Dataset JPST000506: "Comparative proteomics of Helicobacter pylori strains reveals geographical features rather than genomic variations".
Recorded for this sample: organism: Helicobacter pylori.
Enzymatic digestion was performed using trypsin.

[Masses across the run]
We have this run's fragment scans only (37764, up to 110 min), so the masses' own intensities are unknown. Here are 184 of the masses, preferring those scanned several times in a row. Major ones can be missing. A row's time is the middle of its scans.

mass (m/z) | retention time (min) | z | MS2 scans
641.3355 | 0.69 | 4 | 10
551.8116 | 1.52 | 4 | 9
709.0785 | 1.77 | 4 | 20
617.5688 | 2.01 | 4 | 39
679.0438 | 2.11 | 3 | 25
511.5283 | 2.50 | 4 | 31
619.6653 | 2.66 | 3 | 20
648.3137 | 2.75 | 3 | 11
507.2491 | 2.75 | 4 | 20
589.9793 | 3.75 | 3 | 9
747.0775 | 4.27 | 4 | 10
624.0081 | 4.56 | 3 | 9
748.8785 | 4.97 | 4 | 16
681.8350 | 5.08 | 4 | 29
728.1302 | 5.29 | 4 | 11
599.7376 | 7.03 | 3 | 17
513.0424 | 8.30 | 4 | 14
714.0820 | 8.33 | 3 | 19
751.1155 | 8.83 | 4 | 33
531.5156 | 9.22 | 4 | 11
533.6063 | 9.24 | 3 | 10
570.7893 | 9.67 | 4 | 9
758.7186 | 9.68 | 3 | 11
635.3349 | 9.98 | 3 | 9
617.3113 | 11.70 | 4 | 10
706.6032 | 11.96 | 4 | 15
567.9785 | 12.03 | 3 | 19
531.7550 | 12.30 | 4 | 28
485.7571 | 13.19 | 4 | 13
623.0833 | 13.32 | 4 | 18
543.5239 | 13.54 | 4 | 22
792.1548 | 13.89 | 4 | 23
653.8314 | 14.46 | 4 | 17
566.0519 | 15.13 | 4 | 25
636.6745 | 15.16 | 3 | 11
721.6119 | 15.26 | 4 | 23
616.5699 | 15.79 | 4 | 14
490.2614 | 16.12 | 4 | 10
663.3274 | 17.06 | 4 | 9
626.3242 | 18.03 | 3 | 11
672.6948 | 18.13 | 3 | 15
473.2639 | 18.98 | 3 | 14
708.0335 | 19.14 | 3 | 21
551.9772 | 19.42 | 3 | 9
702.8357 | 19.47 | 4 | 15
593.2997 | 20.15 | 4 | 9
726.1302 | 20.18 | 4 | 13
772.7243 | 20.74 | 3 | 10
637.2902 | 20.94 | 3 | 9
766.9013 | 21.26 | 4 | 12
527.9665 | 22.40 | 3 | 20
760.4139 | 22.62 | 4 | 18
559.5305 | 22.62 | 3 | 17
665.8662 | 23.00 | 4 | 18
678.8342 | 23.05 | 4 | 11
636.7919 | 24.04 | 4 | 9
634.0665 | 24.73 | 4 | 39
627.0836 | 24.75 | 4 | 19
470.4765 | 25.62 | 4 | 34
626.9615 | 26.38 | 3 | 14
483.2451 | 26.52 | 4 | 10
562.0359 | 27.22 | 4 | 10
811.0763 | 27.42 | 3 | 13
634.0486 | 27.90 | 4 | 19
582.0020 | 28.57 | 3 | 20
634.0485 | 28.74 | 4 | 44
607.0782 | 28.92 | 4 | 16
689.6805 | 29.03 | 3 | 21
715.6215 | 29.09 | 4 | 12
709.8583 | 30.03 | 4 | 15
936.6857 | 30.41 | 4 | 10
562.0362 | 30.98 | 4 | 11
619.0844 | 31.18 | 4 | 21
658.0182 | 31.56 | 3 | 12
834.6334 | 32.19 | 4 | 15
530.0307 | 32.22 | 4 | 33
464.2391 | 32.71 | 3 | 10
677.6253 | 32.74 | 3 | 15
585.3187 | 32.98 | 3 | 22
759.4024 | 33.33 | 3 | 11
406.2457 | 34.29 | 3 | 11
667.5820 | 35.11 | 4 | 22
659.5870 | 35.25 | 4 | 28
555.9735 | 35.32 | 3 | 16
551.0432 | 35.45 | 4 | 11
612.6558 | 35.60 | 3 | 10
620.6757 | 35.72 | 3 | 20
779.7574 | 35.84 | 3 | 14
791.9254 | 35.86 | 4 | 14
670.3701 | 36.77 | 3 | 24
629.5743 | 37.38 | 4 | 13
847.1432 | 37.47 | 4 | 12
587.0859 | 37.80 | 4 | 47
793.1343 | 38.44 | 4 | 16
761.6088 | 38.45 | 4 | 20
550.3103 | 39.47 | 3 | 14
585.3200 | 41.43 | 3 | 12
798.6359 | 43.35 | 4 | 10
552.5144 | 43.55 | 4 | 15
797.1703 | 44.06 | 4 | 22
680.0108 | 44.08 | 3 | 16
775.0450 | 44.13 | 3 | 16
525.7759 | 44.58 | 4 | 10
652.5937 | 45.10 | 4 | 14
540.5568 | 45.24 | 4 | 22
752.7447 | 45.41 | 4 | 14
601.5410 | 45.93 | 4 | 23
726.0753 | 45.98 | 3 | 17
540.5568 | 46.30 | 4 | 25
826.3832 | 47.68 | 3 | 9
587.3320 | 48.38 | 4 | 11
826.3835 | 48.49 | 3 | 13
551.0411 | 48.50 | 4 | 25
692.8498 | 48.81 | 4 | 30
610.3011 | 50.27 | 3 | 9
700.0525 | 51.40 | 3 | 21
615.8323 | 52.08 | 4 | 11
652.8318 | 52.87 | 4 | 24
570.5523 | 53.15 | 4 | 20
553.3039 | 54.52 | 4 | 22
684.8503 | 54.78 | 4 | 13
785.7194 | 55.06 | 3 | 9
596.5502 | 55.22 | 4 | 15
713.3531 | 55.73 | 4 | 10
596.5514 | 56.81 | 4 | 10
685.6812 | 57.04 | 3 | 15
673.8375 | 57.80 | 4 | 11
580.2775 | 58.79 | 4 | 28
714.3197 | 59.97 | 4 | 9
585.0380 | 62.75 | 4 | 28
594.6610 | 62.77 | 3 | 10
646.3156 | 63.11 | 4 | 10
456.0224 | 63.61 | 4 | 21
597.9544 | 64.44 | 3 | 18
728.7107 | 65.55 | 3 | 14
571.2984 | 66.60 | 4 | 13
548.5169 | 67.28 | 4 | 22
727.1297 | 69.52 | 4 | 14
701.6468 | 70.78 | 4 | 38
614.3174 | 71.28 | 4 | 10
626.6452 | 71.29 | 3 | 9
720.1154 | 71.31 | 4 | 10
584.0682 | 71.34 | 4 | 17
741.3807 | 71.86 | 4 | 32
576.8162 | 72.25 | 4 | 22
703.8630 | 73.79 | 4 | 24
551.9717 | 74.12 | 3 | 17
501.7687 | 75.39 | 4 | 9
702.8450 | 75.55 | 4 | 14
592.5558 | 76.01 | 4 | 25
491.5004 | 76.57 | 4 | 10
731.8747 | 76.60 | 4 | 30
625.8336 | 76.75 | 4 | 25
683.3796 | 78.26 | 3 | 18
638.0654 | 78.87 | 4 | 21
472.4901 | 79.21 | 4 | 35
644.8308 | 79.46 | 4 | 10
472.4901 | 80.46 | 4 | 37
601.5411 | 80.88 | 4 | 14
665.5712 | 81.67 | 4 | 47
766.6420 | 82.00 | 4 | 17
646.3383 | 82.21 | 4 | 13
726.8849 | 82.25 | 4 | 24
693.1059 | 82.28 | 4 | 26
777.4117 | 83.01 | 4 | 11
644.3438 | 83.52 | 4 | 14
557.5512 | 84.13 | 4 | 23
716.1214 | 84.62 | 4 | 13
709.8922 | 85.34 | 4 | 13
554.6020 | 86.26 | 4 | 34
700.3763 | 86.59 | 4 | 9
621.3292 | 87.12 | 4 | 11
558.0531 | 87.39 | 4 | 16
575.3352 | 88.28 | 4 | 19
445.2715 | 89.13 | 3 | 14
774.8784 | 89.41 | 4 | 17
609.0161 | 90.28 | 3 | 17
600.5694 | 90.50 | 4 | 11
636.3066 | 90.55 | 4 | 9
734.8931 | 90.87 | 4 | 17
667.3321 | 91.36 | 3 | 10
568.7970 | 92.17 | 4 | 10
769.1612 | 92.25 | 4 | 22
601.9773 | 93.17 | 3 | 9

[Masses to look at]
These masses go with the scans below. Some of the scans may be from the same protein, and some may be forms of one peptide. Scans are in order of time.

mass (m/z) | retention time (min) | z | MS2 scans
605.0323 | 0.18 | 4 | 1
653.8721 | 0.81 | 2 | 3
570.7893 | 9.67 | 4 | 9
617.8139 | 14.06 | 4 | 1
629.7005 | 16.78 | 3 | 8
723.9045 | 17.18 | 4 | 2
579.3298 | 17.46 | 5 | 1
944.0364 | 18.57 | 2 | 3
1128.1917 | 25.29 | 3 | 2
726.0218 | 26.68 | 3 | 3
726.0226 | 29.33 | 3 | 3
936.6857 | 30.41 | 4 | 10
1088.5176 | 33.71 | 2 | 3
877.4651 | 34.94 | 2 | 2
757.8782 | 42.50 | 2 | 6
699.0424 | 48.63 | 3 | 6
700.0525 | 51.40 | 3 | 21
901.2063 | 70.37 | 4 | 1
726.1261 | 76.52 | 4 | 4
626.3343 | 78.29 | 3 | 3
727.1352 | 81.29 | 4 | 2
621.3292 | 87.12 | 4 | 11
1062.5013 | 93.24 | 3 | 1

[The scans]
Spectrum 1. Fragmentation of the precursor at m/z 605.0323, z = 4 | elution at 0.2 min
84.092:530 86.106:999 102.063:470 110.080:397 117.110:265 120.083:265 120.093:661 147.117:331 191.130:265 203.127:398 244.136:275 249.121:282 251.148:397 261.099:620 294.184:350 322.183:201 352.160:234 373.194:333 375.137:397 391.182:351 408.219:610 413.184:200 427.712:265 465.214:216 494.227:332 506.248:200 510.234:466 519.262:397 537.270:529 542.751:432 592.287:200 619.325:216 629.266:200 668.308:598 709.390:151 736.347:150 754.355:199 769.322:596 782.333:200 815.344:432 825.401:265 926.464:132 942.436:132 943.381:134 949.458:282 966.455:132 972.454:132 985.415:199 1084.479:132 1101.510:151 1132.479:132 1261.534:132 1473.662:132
Peak annotations:
120.083 → immonium F
294.184 → y2+
408.219 → y3+
519.262 → y4-H2O+
537.270 → y4+
542.751 → b9++
668.308 → y5+
769.322 → b6+
1084.479 → b9+
1473.662 → b12+
Top hit: VC[Carbamidomethyl]KDEHLMAFELEFMENFK (strong, 90%)
Source protein: Flagellar motor protein (BB413_06225, A0A024C633)

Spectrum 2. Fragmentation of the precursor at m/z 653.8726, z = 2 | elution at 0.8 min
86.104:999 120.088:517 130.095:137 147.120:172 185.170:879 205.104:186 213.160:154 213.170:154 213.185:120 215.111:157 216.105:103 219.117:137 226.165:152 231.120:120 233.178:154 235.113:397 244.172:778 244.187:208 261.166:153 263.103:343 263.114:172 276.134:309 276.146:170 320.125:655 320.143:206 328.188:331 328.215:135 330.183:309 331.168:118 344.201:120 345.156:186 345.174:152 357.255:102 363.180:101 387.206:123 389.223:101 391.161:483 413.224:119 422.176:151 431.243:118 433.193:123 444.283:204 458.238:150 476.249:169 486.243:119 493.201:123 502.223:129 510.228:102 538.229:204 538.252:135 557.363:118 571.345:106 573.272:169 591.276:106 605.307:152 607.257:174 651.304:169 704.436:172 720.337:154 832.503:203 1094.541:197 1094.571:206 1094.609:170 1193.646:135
Peak annotations:
213.160 → b2+
328.188 → b3+
344.201 → y6-NH3++
357.255 → y3+
444.283 → y4+
557.363 → y5+
704.436 → y6+
832.503 → y8+
1094.571 → y10+
1193.646 → y11+
Top hit: IVDFGAFLSLPK (strong, 90%)
Source protein: Polyribonucleotide nucleotidyltransferase (pnp, A0A1Q9J8P7)

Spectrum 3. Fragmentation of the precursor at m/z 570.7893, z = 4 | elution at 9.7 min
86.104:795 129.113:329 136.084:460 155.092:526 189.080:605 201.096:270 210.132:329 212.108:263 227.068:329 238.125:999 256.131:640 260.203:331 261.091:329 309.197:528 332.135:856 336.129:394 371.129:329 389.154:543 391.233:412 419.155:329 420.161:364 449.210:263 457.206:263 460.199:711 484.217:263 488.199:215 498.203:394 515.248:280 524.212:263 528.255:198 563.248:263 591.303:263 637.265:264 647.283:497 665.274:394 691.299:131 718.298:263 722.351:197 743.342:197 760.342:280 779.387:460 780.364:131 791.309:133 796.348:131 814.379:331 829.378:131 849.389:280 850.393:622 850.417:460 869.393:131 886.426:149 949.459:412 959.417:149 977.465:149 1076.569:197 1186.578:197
Peak annotations:
391.233 → y3+
591.303 → y5+
665.274 → b6+
722.351 → y6+
760.342 → b7-H2O+
779.387 → y7+
849.389 → b8+
850.417 → y8+
949.459 → a10+
977.465 → b10+
1186.578 → y12-H2O+
Top hit: LSEDGYLAAGVPGTVAGMEAMLK (strong, 90%)
Source protein: Glutathione hydrolase proenzyme (ggt, A0AB74KMT0)

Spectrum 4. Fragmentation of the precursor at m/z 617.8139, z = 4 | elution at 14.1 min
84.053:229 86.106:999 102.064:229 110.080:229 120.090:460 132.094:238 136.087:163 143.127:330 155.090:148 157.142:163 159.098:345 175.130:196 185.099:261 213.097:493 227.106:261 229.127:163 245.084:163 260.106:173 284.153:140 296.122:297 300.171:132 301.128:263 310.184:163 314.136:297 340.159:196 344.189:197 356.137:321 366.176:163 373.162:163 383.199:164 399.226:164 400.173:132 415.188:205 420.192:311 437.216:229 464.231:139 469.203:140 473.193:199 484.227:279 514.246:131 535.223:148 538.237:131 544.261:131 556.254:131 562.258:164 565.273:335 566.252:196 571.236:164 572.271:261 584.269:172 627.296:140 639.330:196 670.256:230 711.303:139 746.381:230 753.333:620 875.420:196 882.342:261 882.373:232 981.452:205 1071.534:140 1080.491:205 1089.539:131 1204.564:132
Peak annotations:
300.171 → b2+
566.252 → y5+
584.269 → y11++
1080.491 → y10+
Top hit: WLMKANPNFKASVSVDNNSAM[Oxidation]K (weak, 40%); WLM[Oxidation]KANPNFKASVSVDNNSAMK (very weak, 10%); IDEHLDHLFIPYIDNATERR at M+1 (very weak, 5%)
Source protein: Phage protein (RGC53_08120, A0AAW8XK18), if the peptide is right

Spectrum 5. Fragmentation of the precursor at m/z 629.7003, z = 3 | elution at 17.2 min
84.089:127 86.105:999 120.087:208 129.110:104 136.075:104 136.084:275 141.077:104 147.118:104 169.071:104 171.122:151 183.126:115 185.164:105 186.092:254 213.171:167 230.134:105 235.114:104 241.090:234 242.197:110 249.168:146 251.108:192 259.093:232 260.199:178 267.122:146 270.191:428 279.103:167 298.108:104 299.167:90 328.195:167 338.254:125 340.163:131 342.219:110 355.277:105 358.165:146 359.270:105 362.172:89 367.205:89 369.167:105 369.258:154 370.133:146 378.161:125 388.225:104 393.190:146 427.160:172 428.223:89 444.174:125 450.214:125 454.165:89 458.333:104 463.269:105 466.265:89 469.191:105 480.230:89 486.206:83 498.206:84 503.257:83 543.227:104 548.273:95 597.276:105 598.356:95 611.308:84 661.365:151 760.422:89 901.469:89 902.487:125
Peak annotations:
136.075 → immonium Y
260.199 → y2+
359.270 → y3+
458.333 → y4+
760.422 → b7+
Top hit: IGVIVDYLIGQEEVVIK (strong, 90%)
Source protein: histidine kinase (AA973_04705, A0A1A9H9R9)

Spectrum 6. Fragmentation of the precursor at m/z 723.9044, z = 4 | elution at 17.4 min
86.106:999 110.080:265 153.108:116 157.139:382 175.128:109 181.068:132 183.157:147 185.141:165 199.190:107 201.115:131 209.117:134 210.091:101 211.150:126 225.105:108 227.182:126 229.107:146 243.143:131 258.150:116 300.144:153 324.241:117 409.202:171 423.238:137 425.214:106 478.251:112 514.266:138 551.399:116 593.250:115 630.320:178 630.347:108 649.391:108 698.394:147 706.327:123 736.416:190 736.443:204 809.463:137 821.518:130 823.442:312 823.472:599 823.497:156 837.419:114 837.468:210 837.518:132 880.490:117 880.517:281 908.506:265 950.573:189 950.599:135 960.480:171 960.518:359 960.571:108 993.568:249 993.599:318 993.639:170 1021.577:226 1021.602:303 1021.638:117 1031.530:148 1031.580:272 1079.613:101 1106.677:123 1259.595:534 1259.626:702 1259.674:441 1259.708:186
Peak annotations:
423.238 → y3+
425.214 → b4-H2O+
514.266 → internal EEVR
630.320 → y11++
649.391 → y5+
698.394 → b6+
736.443 → y6+
823.472 → y7+
908.506 → b8+
960.518 → y8+
1021.602 → b9+
1031.580 → y9+
1259.674 → y11+
Top hit: ALEEVRPILIESGLLPMAHSSILFTR (strong, 90%)
Source protein: Polyribonucleotide nucleotidyltransferase (pnp, A0A1Q9J8P7)

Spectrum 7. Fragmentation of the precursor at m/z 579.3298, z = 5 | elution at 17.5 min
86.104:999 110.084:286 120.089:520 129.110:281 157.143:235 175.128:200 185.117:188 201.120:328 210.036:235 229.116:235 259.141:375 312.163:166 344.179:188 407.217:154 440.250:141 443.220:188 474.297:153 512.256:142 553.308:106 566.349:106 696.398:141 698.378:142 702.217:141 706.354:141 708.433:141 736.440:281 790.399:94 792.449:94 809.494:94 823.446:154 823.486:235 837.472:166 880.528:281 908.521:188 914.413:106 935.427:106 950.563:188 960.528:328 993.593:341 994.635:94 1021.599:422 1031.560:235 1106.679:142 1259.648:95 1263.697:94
The same neutral mass as scan 6, at another charge and at about the same time. Recurring here: scan 6's b6+, b8+, b9+, y6+, y8+, y9+ and y11+.
Peak annotations:
259.141 → y2-NH3+
443.220 → b4+
698.378 → b6+
736.440 → y6+
880.528 → a8+
908.521 → b8+
960.528 → y8+
1021.599 → b9+
1031.560 → y9+
1259.648 → y11+
Top hit: ALEEVRPILIESGLLPMAHSSILFTR (strong, 90%)
Source protein: Polyribonucleotide nucleotidyltransferase (pnp, A0A1Q9J8P7)

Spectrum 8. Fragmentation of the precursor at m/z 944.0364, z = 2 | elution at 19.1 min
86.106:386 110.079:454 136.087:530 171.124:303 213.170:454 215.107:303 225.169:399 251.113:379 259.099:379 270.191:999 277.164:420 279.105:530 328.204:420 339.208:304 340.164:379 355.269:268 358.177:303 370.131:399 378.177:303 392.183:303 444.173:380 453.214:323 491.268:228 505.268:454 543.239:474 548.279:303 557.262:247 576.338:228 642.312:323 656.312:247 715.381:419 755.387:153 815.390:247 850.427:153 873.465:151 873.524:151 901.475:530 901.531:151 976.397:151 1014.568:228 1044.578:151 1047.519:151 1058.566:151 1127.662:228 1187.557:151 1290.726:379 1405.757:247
Peak annotations:
1014.568 → y9+
1127.662 → y10+
1290.726 → y11+
1405.757 → y12+
Top hit: IGVIVDYLIGQEEVVIK (strong, 90%)
Source protein: histidine kinase (AA973_04705, A0A1A9H9R9)

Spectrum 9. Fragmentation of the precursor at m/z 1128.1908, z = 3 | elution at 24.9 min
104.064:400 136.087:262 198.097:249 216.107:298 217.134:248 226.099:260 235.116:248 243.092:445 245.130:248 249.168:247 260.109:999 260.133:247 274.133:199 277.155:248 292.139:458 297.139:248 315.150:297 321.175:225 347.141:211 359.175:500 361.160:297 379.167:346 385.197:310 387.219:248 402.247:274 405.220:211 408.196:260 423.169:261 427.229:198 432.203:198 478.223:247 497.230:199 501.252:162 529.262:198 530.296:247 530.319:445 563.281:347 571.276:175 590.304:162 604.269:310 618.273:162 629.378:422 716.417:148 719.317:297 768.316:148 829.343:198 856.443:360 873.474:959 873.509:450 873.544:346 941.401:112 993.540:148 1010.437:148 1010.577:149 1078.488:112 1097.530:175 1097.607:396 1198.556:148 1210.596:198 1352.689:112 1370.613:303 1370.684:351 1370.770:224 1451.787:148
Peak annotations:
260.109 → b2+
359.175 → b3+
402.247 → y4+
530.296 → y5+
629.378 → y6+
719.317 → b6-H2O+
873.509 → y8+
993.540 → y9-NH3+
1010.577 → y9+
1097.607 → y10+
1352.689 → y12-H2O+
1370.684 → y12+
Top hit: MQVSQYLYQNAQSIWGDC[Carbamidomethyl]ISHPFVQGIGR (strong, 90%)
Source protein: Aminopyrimidine aminohydrolase (tenA, A8KRL3)

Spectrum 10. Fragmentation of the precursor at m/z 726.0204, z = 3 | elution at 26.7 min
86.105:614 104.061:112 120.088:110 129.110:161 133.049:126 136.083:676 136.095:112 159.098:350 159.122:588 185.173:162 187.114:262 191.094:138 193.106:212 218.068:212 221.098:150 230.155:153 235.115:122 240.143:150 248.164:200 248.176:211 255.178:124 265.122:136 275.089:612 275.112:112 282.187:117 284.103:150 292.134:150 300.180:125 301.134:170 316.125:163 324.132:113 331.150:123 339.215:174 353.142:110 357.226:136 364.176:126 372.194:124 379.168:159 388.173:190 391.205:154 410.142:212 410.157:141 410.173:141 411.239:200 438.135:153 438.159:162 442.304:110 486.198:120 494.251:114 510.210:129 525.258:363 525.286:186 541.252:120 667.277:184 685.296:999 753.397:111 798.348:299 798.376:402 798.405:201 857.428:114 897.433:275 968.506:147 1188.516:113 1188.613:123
Peak annotations:
248.164 → y2+
525.258 → y5+
667.277 → y6-H2O+
685.296 → y6+
753.397 → b7-NH3+
798.376 → y7+
857.428 → b8+
897.433 → y8+
Top hit: SVLGLWNSMGYAVIC[Carbamidomethyl]GGYTK (strong, 90%)
Source protein: HopQ (hopQ, Q3KRW1)

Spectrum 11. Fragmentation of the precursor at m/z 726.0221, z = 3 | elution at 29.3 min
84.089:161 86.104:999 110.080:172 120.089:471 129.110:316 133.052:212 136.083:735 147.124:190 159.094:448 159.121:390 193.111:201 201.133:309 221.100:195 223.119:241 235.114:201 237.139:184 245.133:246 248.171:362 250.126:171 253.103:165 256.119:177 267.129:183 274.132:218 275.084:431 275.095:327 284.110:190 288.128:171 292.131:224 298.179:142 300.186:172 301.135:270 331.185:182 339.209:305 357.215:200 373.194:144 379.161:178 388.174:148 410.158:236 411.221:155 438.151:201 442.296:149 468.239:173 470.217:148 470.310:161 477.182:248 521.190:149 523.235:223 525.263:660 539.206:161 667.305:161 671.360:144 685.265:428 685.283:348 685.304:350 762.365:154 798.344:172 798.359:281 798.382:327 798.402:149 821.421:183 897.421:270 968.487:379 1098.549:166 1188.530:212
The same precursor as scan 10, but 3 min later. Shared peaks include that scan's y5+, y6+ and y7+.
Peak annotations:
159.094 → immonium W
339.209 → b4-H2O+
357.215 → b4+
411.221 → y3+
468.239 → y4+
525.263 → y5+
685.304 → y6+
798.382 → y7+
968.487 → y9+
Top hit: SVLGLWNSMGYAVIC[Carbamidomethyl]GGYTK (strong, 90%)
Source protein: HopQ (hopQ, Q3KRW1)

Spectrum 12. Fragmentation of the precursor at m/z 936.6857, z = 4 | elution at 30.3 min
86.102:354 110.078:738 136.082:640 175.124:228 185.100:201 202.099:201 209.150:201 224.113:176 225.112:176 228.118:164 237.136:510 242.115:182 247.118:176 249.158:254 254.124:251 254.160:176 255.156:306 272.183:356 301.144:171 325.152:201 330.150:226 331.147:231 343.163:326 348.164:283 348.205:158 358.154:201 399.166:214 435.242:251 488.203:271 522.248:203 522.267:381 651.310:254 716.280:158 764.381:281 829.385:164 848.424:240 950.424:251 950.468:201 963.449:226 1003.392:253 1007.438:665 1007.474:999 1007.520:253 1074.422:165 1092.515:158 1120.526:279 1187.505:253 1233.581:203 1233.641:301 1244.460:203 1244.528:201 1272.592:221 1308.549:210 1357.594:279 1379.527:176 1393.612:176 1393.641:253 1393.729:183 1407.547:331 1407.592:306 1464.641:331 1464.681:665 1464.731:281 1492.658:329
Peak annotations:
242.115 → b3-H2O+
254.160 → y2-H2O+
331.147 → internal VAC[Carbamidomethyl]
343.163 → b4-H2O+
358.154 → internal GYH
435.242 → y3+
522.267 → y4+
651.310 → y5+
764.381 → y6+
950.468 → y8+
1007.474 → y9+
1233.641 → y11+
1464.731 → y13+
1492.658 → b14-H2O+
Top hit: ASTTYIATDEDREGEAIGYHVAC[Carbamidomethyl]LIGGELESYPR (weak, 60%)
Source protein: DNA topoisomerase 1 (topA, A0A7K1NZI5), if the peptide is right

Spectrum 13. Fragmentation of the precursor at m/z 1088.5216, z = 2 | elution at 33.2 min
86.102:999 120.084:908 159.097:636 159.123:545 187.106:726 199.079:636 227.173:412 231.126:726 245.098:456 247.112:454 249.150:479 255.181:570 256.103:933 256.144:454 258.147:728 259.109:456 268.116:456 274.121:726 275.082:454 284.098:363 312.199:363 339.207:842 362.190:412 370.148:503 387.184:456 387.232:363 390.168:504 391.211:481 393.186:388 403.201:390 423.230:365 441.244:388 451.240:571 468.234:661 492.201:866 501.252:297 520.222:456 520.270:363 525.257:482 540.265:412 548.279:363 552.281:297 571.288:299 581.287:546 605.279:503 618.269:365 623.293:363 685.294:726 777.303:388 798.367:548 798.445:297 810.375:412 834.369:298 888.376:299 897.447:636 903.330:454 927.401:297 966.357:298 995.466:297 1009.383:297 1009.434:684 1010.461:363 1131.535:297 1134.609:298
The same neutral mass as scan 10, in a different charge state, but 6 min later. The peaks in common include that scan's y5+, y6+, y7+ and y8+.
Peak annotations:
187.106 → b2+
339.207 → b4-H2O+
468.234 → y4+
525.257 → y5+
685.294 → y6+
798.367 → y7+
897.447 → y8+
995.466 → y18++
1131.535 → y10+
Top hit: SVLGLWNSMGYAVIC[Carbamidomethyl]GGYTK (strong, 90%)
Source protein: HopQ (hopQ, Q3KRW1)

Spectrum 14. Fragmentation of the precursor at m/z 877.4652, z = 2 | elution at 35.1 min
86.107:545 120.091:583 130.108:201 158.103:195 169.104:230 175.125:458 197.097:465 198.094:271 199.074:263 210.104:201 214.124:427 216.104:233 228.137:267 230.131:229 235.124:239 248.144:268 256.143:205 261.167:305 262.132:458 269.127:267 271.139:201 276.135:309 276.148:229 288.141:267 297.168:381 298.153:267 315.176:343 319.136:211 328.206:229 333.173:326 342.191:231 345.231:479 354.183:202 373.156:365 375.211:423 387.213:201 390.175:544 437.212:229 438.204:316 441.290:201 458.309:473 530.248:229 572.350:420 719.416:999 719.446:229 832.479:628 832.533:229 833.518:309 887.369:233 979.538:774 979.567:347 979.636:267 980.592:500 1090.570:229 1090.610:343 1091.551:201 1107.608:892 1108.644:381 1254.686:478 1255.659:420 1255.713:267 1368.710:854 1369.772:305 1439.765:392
Peak annotations:
345.231 → y3+
441.290 → y4-NH3+
458.309 → y4+
572.350 → y5+
719.416 → y6+
979.567 → y8+
1090.610 → y9-NH3+
1107.608 → y9+
1254.686 → y10+
1368.710 → y11+
1439.765 → y12+
Top hit: VNTANFQFLFNLGLR (strong, 90%); VNATNFQFLFNLGLR (very weak, 10%)
Source protein: a variant or close relative of HopQ (hopQ, Q3KRW1)

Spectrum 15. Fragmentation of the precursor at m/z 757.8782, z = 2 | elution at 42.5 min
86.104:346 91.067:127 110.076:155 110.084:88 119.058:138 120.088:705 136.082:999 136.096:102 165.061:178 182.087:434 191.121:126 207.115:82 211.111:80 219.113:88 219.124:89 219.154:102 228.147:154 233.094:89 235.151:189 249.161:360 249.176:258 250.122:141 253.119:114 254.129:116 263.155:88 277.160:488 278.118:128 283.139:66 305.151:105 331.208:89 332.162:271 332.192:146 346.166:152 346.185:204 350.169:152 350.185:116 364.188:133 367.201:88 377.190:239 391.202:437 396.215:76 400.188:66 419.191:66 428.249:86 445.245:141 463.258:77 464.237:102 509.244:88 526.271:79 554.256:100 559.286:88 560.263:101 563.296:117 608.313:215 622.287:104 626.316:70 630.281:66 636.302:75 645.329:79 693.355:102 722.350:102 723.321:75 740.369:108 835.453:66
Peak annotations:
249.161 → a2+
253.119 → y2+
364.188 → b3+
400.188 → y3+
445.245 → b4-H2O+
463.258 → b4+
608.313 → b5-H2O+
626.316 → b5+
Top hit: LYSVYLNYVFAY (very strong, 98%)
Source protein: HopQ (hopQ, Q3KRW1)

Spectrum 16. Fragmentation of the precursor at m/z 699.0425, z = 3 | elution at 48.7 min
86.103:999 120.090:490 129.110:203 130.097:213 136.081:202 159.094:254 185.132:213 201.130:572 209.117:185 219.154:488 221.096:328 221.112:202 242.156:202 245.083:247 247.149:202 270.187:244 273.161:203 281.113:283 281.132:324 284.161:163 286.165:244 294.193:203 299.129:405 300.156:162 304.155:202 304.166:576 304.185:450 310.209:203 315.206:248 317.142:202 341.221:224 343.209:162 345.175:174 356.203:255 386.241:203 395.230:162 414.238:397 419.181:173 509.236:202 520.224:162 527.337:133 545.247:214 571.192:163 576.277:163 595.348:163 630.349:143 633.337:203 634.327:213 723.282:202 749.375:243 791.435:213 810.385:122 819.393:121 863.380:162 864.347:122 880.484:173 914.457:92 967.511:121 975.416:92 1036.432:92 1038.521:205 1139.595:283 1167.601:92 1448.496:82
Peak annotations: -
Top hit: unassigned

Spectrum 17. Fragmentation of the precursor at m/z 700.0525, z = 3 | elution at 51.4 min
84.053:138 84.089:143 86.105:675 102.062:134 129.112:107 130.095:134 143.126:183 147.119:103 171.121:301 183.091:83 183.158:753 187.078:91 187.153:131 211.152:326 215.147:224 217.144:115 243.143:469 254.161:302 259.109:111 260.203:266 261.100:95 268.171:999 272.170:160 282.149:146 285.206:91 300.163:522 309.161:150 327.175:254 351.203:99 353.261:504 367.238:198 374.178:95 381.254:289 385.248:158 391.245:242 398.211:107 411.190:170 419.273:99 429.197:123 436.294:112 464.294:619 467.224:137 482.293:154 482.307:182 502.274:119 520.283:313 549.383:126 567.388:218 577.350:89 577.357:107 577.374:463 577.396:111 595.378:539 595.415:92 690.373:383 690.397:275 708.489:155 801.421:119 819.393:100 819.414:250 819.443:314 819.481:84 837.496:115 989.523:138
Peak annotations:
268.171 → b3+
381.254 → b4+
385.248 → internal LGIT
391.245 → y3+
429.197 → internal EGLE
464.294 → b5-H2O+
482.293 → b5+
502.274 → y4-H2O+
520.283 → y4+
567.388 → a6+
577.374 → b6-H2O+
595.378 → b6+
690.397 → y6+
801.421 → y7-H2O+
819.414 → y7+
819.481 → b8-H2O+
837.496 → b8+
989.523 → y9+
Top hit: PLGITLLEASNGLEGLEMLK (very strong, 99%)
Source protein: histidine kinase (AA973_04705, A0A1A9H9R9)

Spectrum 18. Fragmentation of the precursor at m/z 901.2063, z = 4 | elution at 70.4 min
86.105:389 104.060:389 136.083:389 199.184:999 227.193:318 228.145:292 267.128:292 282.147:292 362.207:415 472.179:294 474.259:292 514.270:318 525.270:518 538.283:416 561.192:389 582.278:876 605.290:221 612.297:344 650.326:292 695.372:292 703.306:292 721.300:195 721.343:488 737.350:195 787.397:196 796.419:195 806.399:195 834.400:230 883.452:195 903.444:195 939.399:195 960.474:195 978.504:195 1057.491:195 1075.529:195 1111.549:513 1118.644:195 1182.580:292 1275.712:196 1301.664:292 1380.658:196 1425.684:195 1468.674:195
Peak annotations:
199.184 → a2+
282.147 → internal SPP
362.207 → y4+
514.270 → b5-H2O+
525.270 → y5+
582.278 → y6+
695.372 → y7+
796.419 → y8+
883.452 → y9+
1111.549 → y11+
1182.580 → y12+
1425.684 → y14+
Top hit: IISMSPPSSGGTHLIQILNVMENADLSTLGYGASK (strong, 90%)
Source protein: Glutathione hydrolase proenzyme (ggt, A0AB74KMT0)

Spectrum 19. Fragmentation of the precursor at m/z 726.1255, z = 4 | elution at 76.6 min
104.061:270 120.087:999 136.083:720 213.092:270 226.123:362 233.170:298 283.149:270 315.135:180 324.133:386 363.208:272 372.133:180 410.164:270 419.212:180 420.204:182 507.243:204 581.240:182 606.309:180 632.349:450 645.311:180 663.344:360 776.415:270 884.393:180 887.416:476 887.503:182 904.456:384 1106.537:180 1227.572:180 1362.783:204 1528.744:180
Peak annotations:
420.204 → y4+
507.243 → y5+
606.309 → y6+
645.311 → y7-H2O+
663.344 → y7+
776.415 → y8+
904.456 → y9+
Top hit: FIEELLGIGFKDPVEYFQLGVSGSEK (weak, 60%)
Source protein: Cysteine--tRNA ligase (cysS, A0ABD7CCS3), if the peptide is right

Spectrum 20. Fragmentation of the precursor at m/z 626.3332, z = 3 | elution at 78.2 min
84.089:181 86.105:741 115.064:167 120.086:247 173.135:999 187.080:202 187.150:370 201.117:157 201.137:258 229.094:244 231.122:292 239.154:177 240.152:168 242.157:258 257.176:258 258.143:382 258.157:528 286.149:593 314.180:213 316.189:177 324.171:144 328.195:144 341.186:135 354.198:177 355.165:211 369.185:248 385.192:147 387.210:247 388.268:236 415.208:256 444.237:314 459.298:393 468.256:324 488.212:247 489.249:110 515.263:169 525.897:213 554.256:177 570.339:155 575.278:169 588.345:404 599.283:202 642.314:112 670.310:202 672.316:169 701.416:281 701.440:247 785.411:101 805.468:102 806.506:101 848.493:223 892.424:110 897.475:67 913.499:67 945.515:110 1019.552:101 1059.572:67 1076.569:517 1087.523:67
Peak annotations:
258.143 → b3+
459.298 → y4+
588.345 → y5+
599.283 → b6-H2O+
670.310 → b7-H2O+
701.416 → y6+
848.493 → y7+
945.515 → y8-NH3+
1019.552 → y9+
1076.569 → y10+
Top hit: SIGEVMAIGGNFLEALQK (strong, 90%)
Source protein: Carbamoyl phosphate synthase large chain (carB, A0A4Y4XHW8)

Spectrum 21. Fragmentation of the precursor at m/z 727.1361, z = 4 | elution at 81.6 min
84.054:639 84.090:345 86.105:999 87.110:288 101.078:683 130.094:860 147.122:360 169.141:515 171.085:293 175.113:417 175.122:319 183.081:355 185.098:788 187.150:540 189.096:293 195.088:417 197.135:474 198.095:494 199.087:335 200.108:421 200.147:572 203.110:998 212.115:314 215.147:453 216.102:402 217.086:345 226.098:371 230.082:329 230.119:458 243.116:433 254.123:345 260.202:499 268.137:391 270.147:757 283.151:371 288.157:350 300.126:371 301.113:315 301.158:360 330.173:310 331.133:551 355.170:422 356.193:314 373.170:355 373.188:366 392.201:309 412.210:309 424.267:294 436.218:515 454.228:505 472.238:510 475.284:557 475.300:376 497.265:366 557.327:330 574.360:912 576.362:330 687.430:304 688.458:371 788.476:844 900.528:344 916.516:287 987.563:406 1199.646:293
Peak annotations:
373.170 → b4-H2O+
472.238 → b5-H2O+
475.284 → y4+
557.327 → y5-NH3+
574.360 → y5+
687.430 → y6+
788.476 → y7+
1199.646 → y11-NH3+
Top hit: TTTSVIDTTNDAQNLLTQAQTIVNTLK at M+1 (weak, 50%)
Source protein: HopQ (hopQ, Q3KRW1), if the peptide is right

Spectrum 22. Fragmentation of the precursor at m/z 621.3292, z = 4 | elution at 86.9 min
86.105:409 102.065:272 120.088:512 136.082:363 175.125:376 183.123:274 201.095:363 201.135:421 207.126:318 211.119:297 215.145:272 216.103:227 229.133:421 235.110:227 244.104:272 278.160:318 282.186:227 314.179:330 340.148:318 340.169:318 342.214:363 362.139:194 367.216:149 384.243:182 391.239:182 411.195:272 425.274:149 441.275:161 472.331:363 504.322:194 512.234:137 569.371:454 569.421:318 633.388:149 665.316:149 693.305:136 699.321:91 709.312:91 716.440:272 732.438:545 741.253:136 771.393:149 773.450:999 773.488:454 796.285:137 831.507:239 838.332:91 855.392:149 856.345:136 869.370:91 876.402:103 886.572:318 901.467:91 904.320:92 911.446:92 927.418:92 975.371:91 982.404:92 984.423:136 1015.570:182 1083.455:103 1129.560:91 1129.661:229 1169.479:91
Peak annotations:
235.110 → b2+
472.331 → y4+
569.371 → y5+
709.312 → b6-H2O+
716.440 → y6+
773.488 → y7+
886.572 → y8+
927.418 → b8+
1129.661 → y10+
Top hit: YAYSELEALEAINEIGFPAIIR (weak, 60%)
Source protein: Carbamoyl phosphate synthase large chain (carB, A0A4Y4XHW8), if the peptide is right

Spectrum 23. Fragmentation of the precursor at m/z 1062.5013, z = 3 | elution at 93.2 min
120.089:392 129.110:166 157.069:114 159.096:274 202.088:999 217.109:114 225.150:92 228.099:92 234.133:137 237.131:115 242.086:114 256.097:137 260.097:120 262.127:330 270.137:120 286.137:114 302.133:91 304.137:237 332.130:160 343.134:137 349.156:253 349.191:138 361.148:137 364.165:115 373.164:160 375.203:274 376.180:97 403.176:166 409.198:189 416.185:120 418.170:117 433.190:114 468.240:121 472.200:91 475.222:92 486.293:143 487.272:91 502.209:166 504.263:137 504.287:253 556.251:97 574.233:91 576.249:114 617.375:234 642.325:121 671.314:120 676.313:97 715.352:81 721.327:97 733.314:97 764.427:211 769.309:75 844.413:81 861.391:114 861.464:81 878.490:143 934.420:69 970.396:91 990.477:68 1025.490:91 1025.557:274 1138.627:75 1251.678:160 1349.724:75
Peak annotations:
159.096 → immonium W
202.088 → b2+
332.130 → b3-NH3+
349.156 → b3+
504.287 → y4+
617.375 → y5+
764.427 → y6+
861.464 → y7-NH3+
878.490 → y7+
970.396 → b9+
1025.557 → y8+
1138.627 → y9+
1349.724 → y11-NH3+
Top hit: SNFFNSASDVWTYGVGSDLLFNFINDKK (strong, 90%)
Source protein: HopQ (hopQ, Q3KRW1)

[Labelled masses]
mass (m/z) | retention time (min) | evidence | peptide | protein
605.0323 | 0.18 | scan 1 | VC[Carbamidomethyl]KDEHLMAFELEFMENFK | Flagellar motor protein (A0A024C633)
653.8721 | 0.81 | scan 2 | IVDFGAFLSLPK | pnp
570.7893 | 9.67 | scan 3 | LSEDGYLAAGVPGTVAGMEAMLK | ggt
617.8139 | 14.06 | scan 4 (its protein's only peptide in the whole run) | WLMKANPNFKASVSVDNNSAM[Oxidation]K (only a guess) | Phage protein (A0AAW8XK18), if the peptide is right (rests on one peptide)
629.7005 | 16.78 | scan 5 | IGVIVDYLIGQEEVVIK | histidine kinase (A0A1A9H9R9)
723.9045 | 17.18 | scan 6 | ALEEVRPILIESGLLPMAHSSILFTR | pnp
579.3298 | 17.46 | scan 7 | ALEEVRPILIESGLLPMAHSSILFTR | pnp
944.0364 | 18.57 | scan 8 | IGVIVDYLIGQEEVVIK | histidine kinase (A0A1A9H9R9)
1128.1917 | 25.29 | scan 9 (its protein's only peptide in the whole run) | MQVSQYLYQNAQSIWGDC[Carbamidomethyl]ISHPFVQGIGR | tenA (rests on one peptide)
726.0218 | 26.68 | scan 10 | SVLGLWNSMGYAVIC[Carbamidomethyl]GGYTK | hopQ
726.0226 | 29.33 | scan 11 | SVLGLWNSMGYAVIC[Carbamidomethyl]GGYTK | hopQ
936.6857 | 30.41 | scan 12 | ASTTYIATDEDREGEAIGYHVAC[Carbamidomethyl]LIGGELESYPR (uncertain) | topA, if the peptide is right
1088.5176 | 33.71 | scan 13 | SVLGLWNSMGYAVIC[Carbamidomethyl]GGYTK | hopQ
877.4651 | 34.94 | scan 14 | VNTANFQFLFNLGLR | a variant or close relative of hopQ
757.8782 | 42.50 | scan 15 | LYSVYLNYVFAY | hopQ
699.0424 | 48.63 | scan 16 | unassigned | -
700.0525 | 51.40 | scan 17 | PLGITLLEASNGLEGLEMLK | histidine kinase (A0A1A9H9R9)
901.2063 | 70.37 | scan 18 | IISMSPPSSGGTHLIQILNVMENADLSTLGYGASK | ggt
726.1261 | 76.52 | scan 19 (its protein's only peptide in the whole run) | FIEELLGIGFKDPVEYFQLGVSGSEK (uncertain) | cysS, if the peptide is right (rests on one peptide)
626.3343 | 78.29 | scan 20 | SIGEVMAIGGNFLEALQK | carB
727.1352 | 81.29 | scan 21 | TTTSVIDTTNDAQNLLTQAQTIVNTLK at M+1 (uncertain) | hopQ, if the peptide is right
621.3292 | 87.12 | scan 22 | YAYSELEALEAINEIGFPAIIR (uncertain) | carB, if the peptide is right
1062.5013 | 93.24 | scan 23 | SNFFNSASDVWTYGVGSDLLFNFINDKK | hopQ

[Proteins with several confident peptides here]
- Scans 2, 6 and 7: 2 peptides of Polyribonucleotide nucleotidyltransferase (pnp, A0A1Q9J8P7). These scans cover residues 319-344 and 636-647 of its 688 residues.
- Scans 3 and 18: 2 peptides of Glutathione hydrolase proenzyme (ggt, A0AB74KMT0). These scans cover residues 126-148 and 276-310 of its 567 residues.
- Scans 5, 8 and 17: 2 peptides of histidine kinase (AA973_04705, A0A1A9H9R9). These scans cover residues 630-646 and 729-748 of its 834 residues.
- Scans 10, 11, 13, 14, 15 and 23: 4 peptides of HopQ (hopQ, Q3KRW1) or of its close relatives. Scan 21 may belong here too.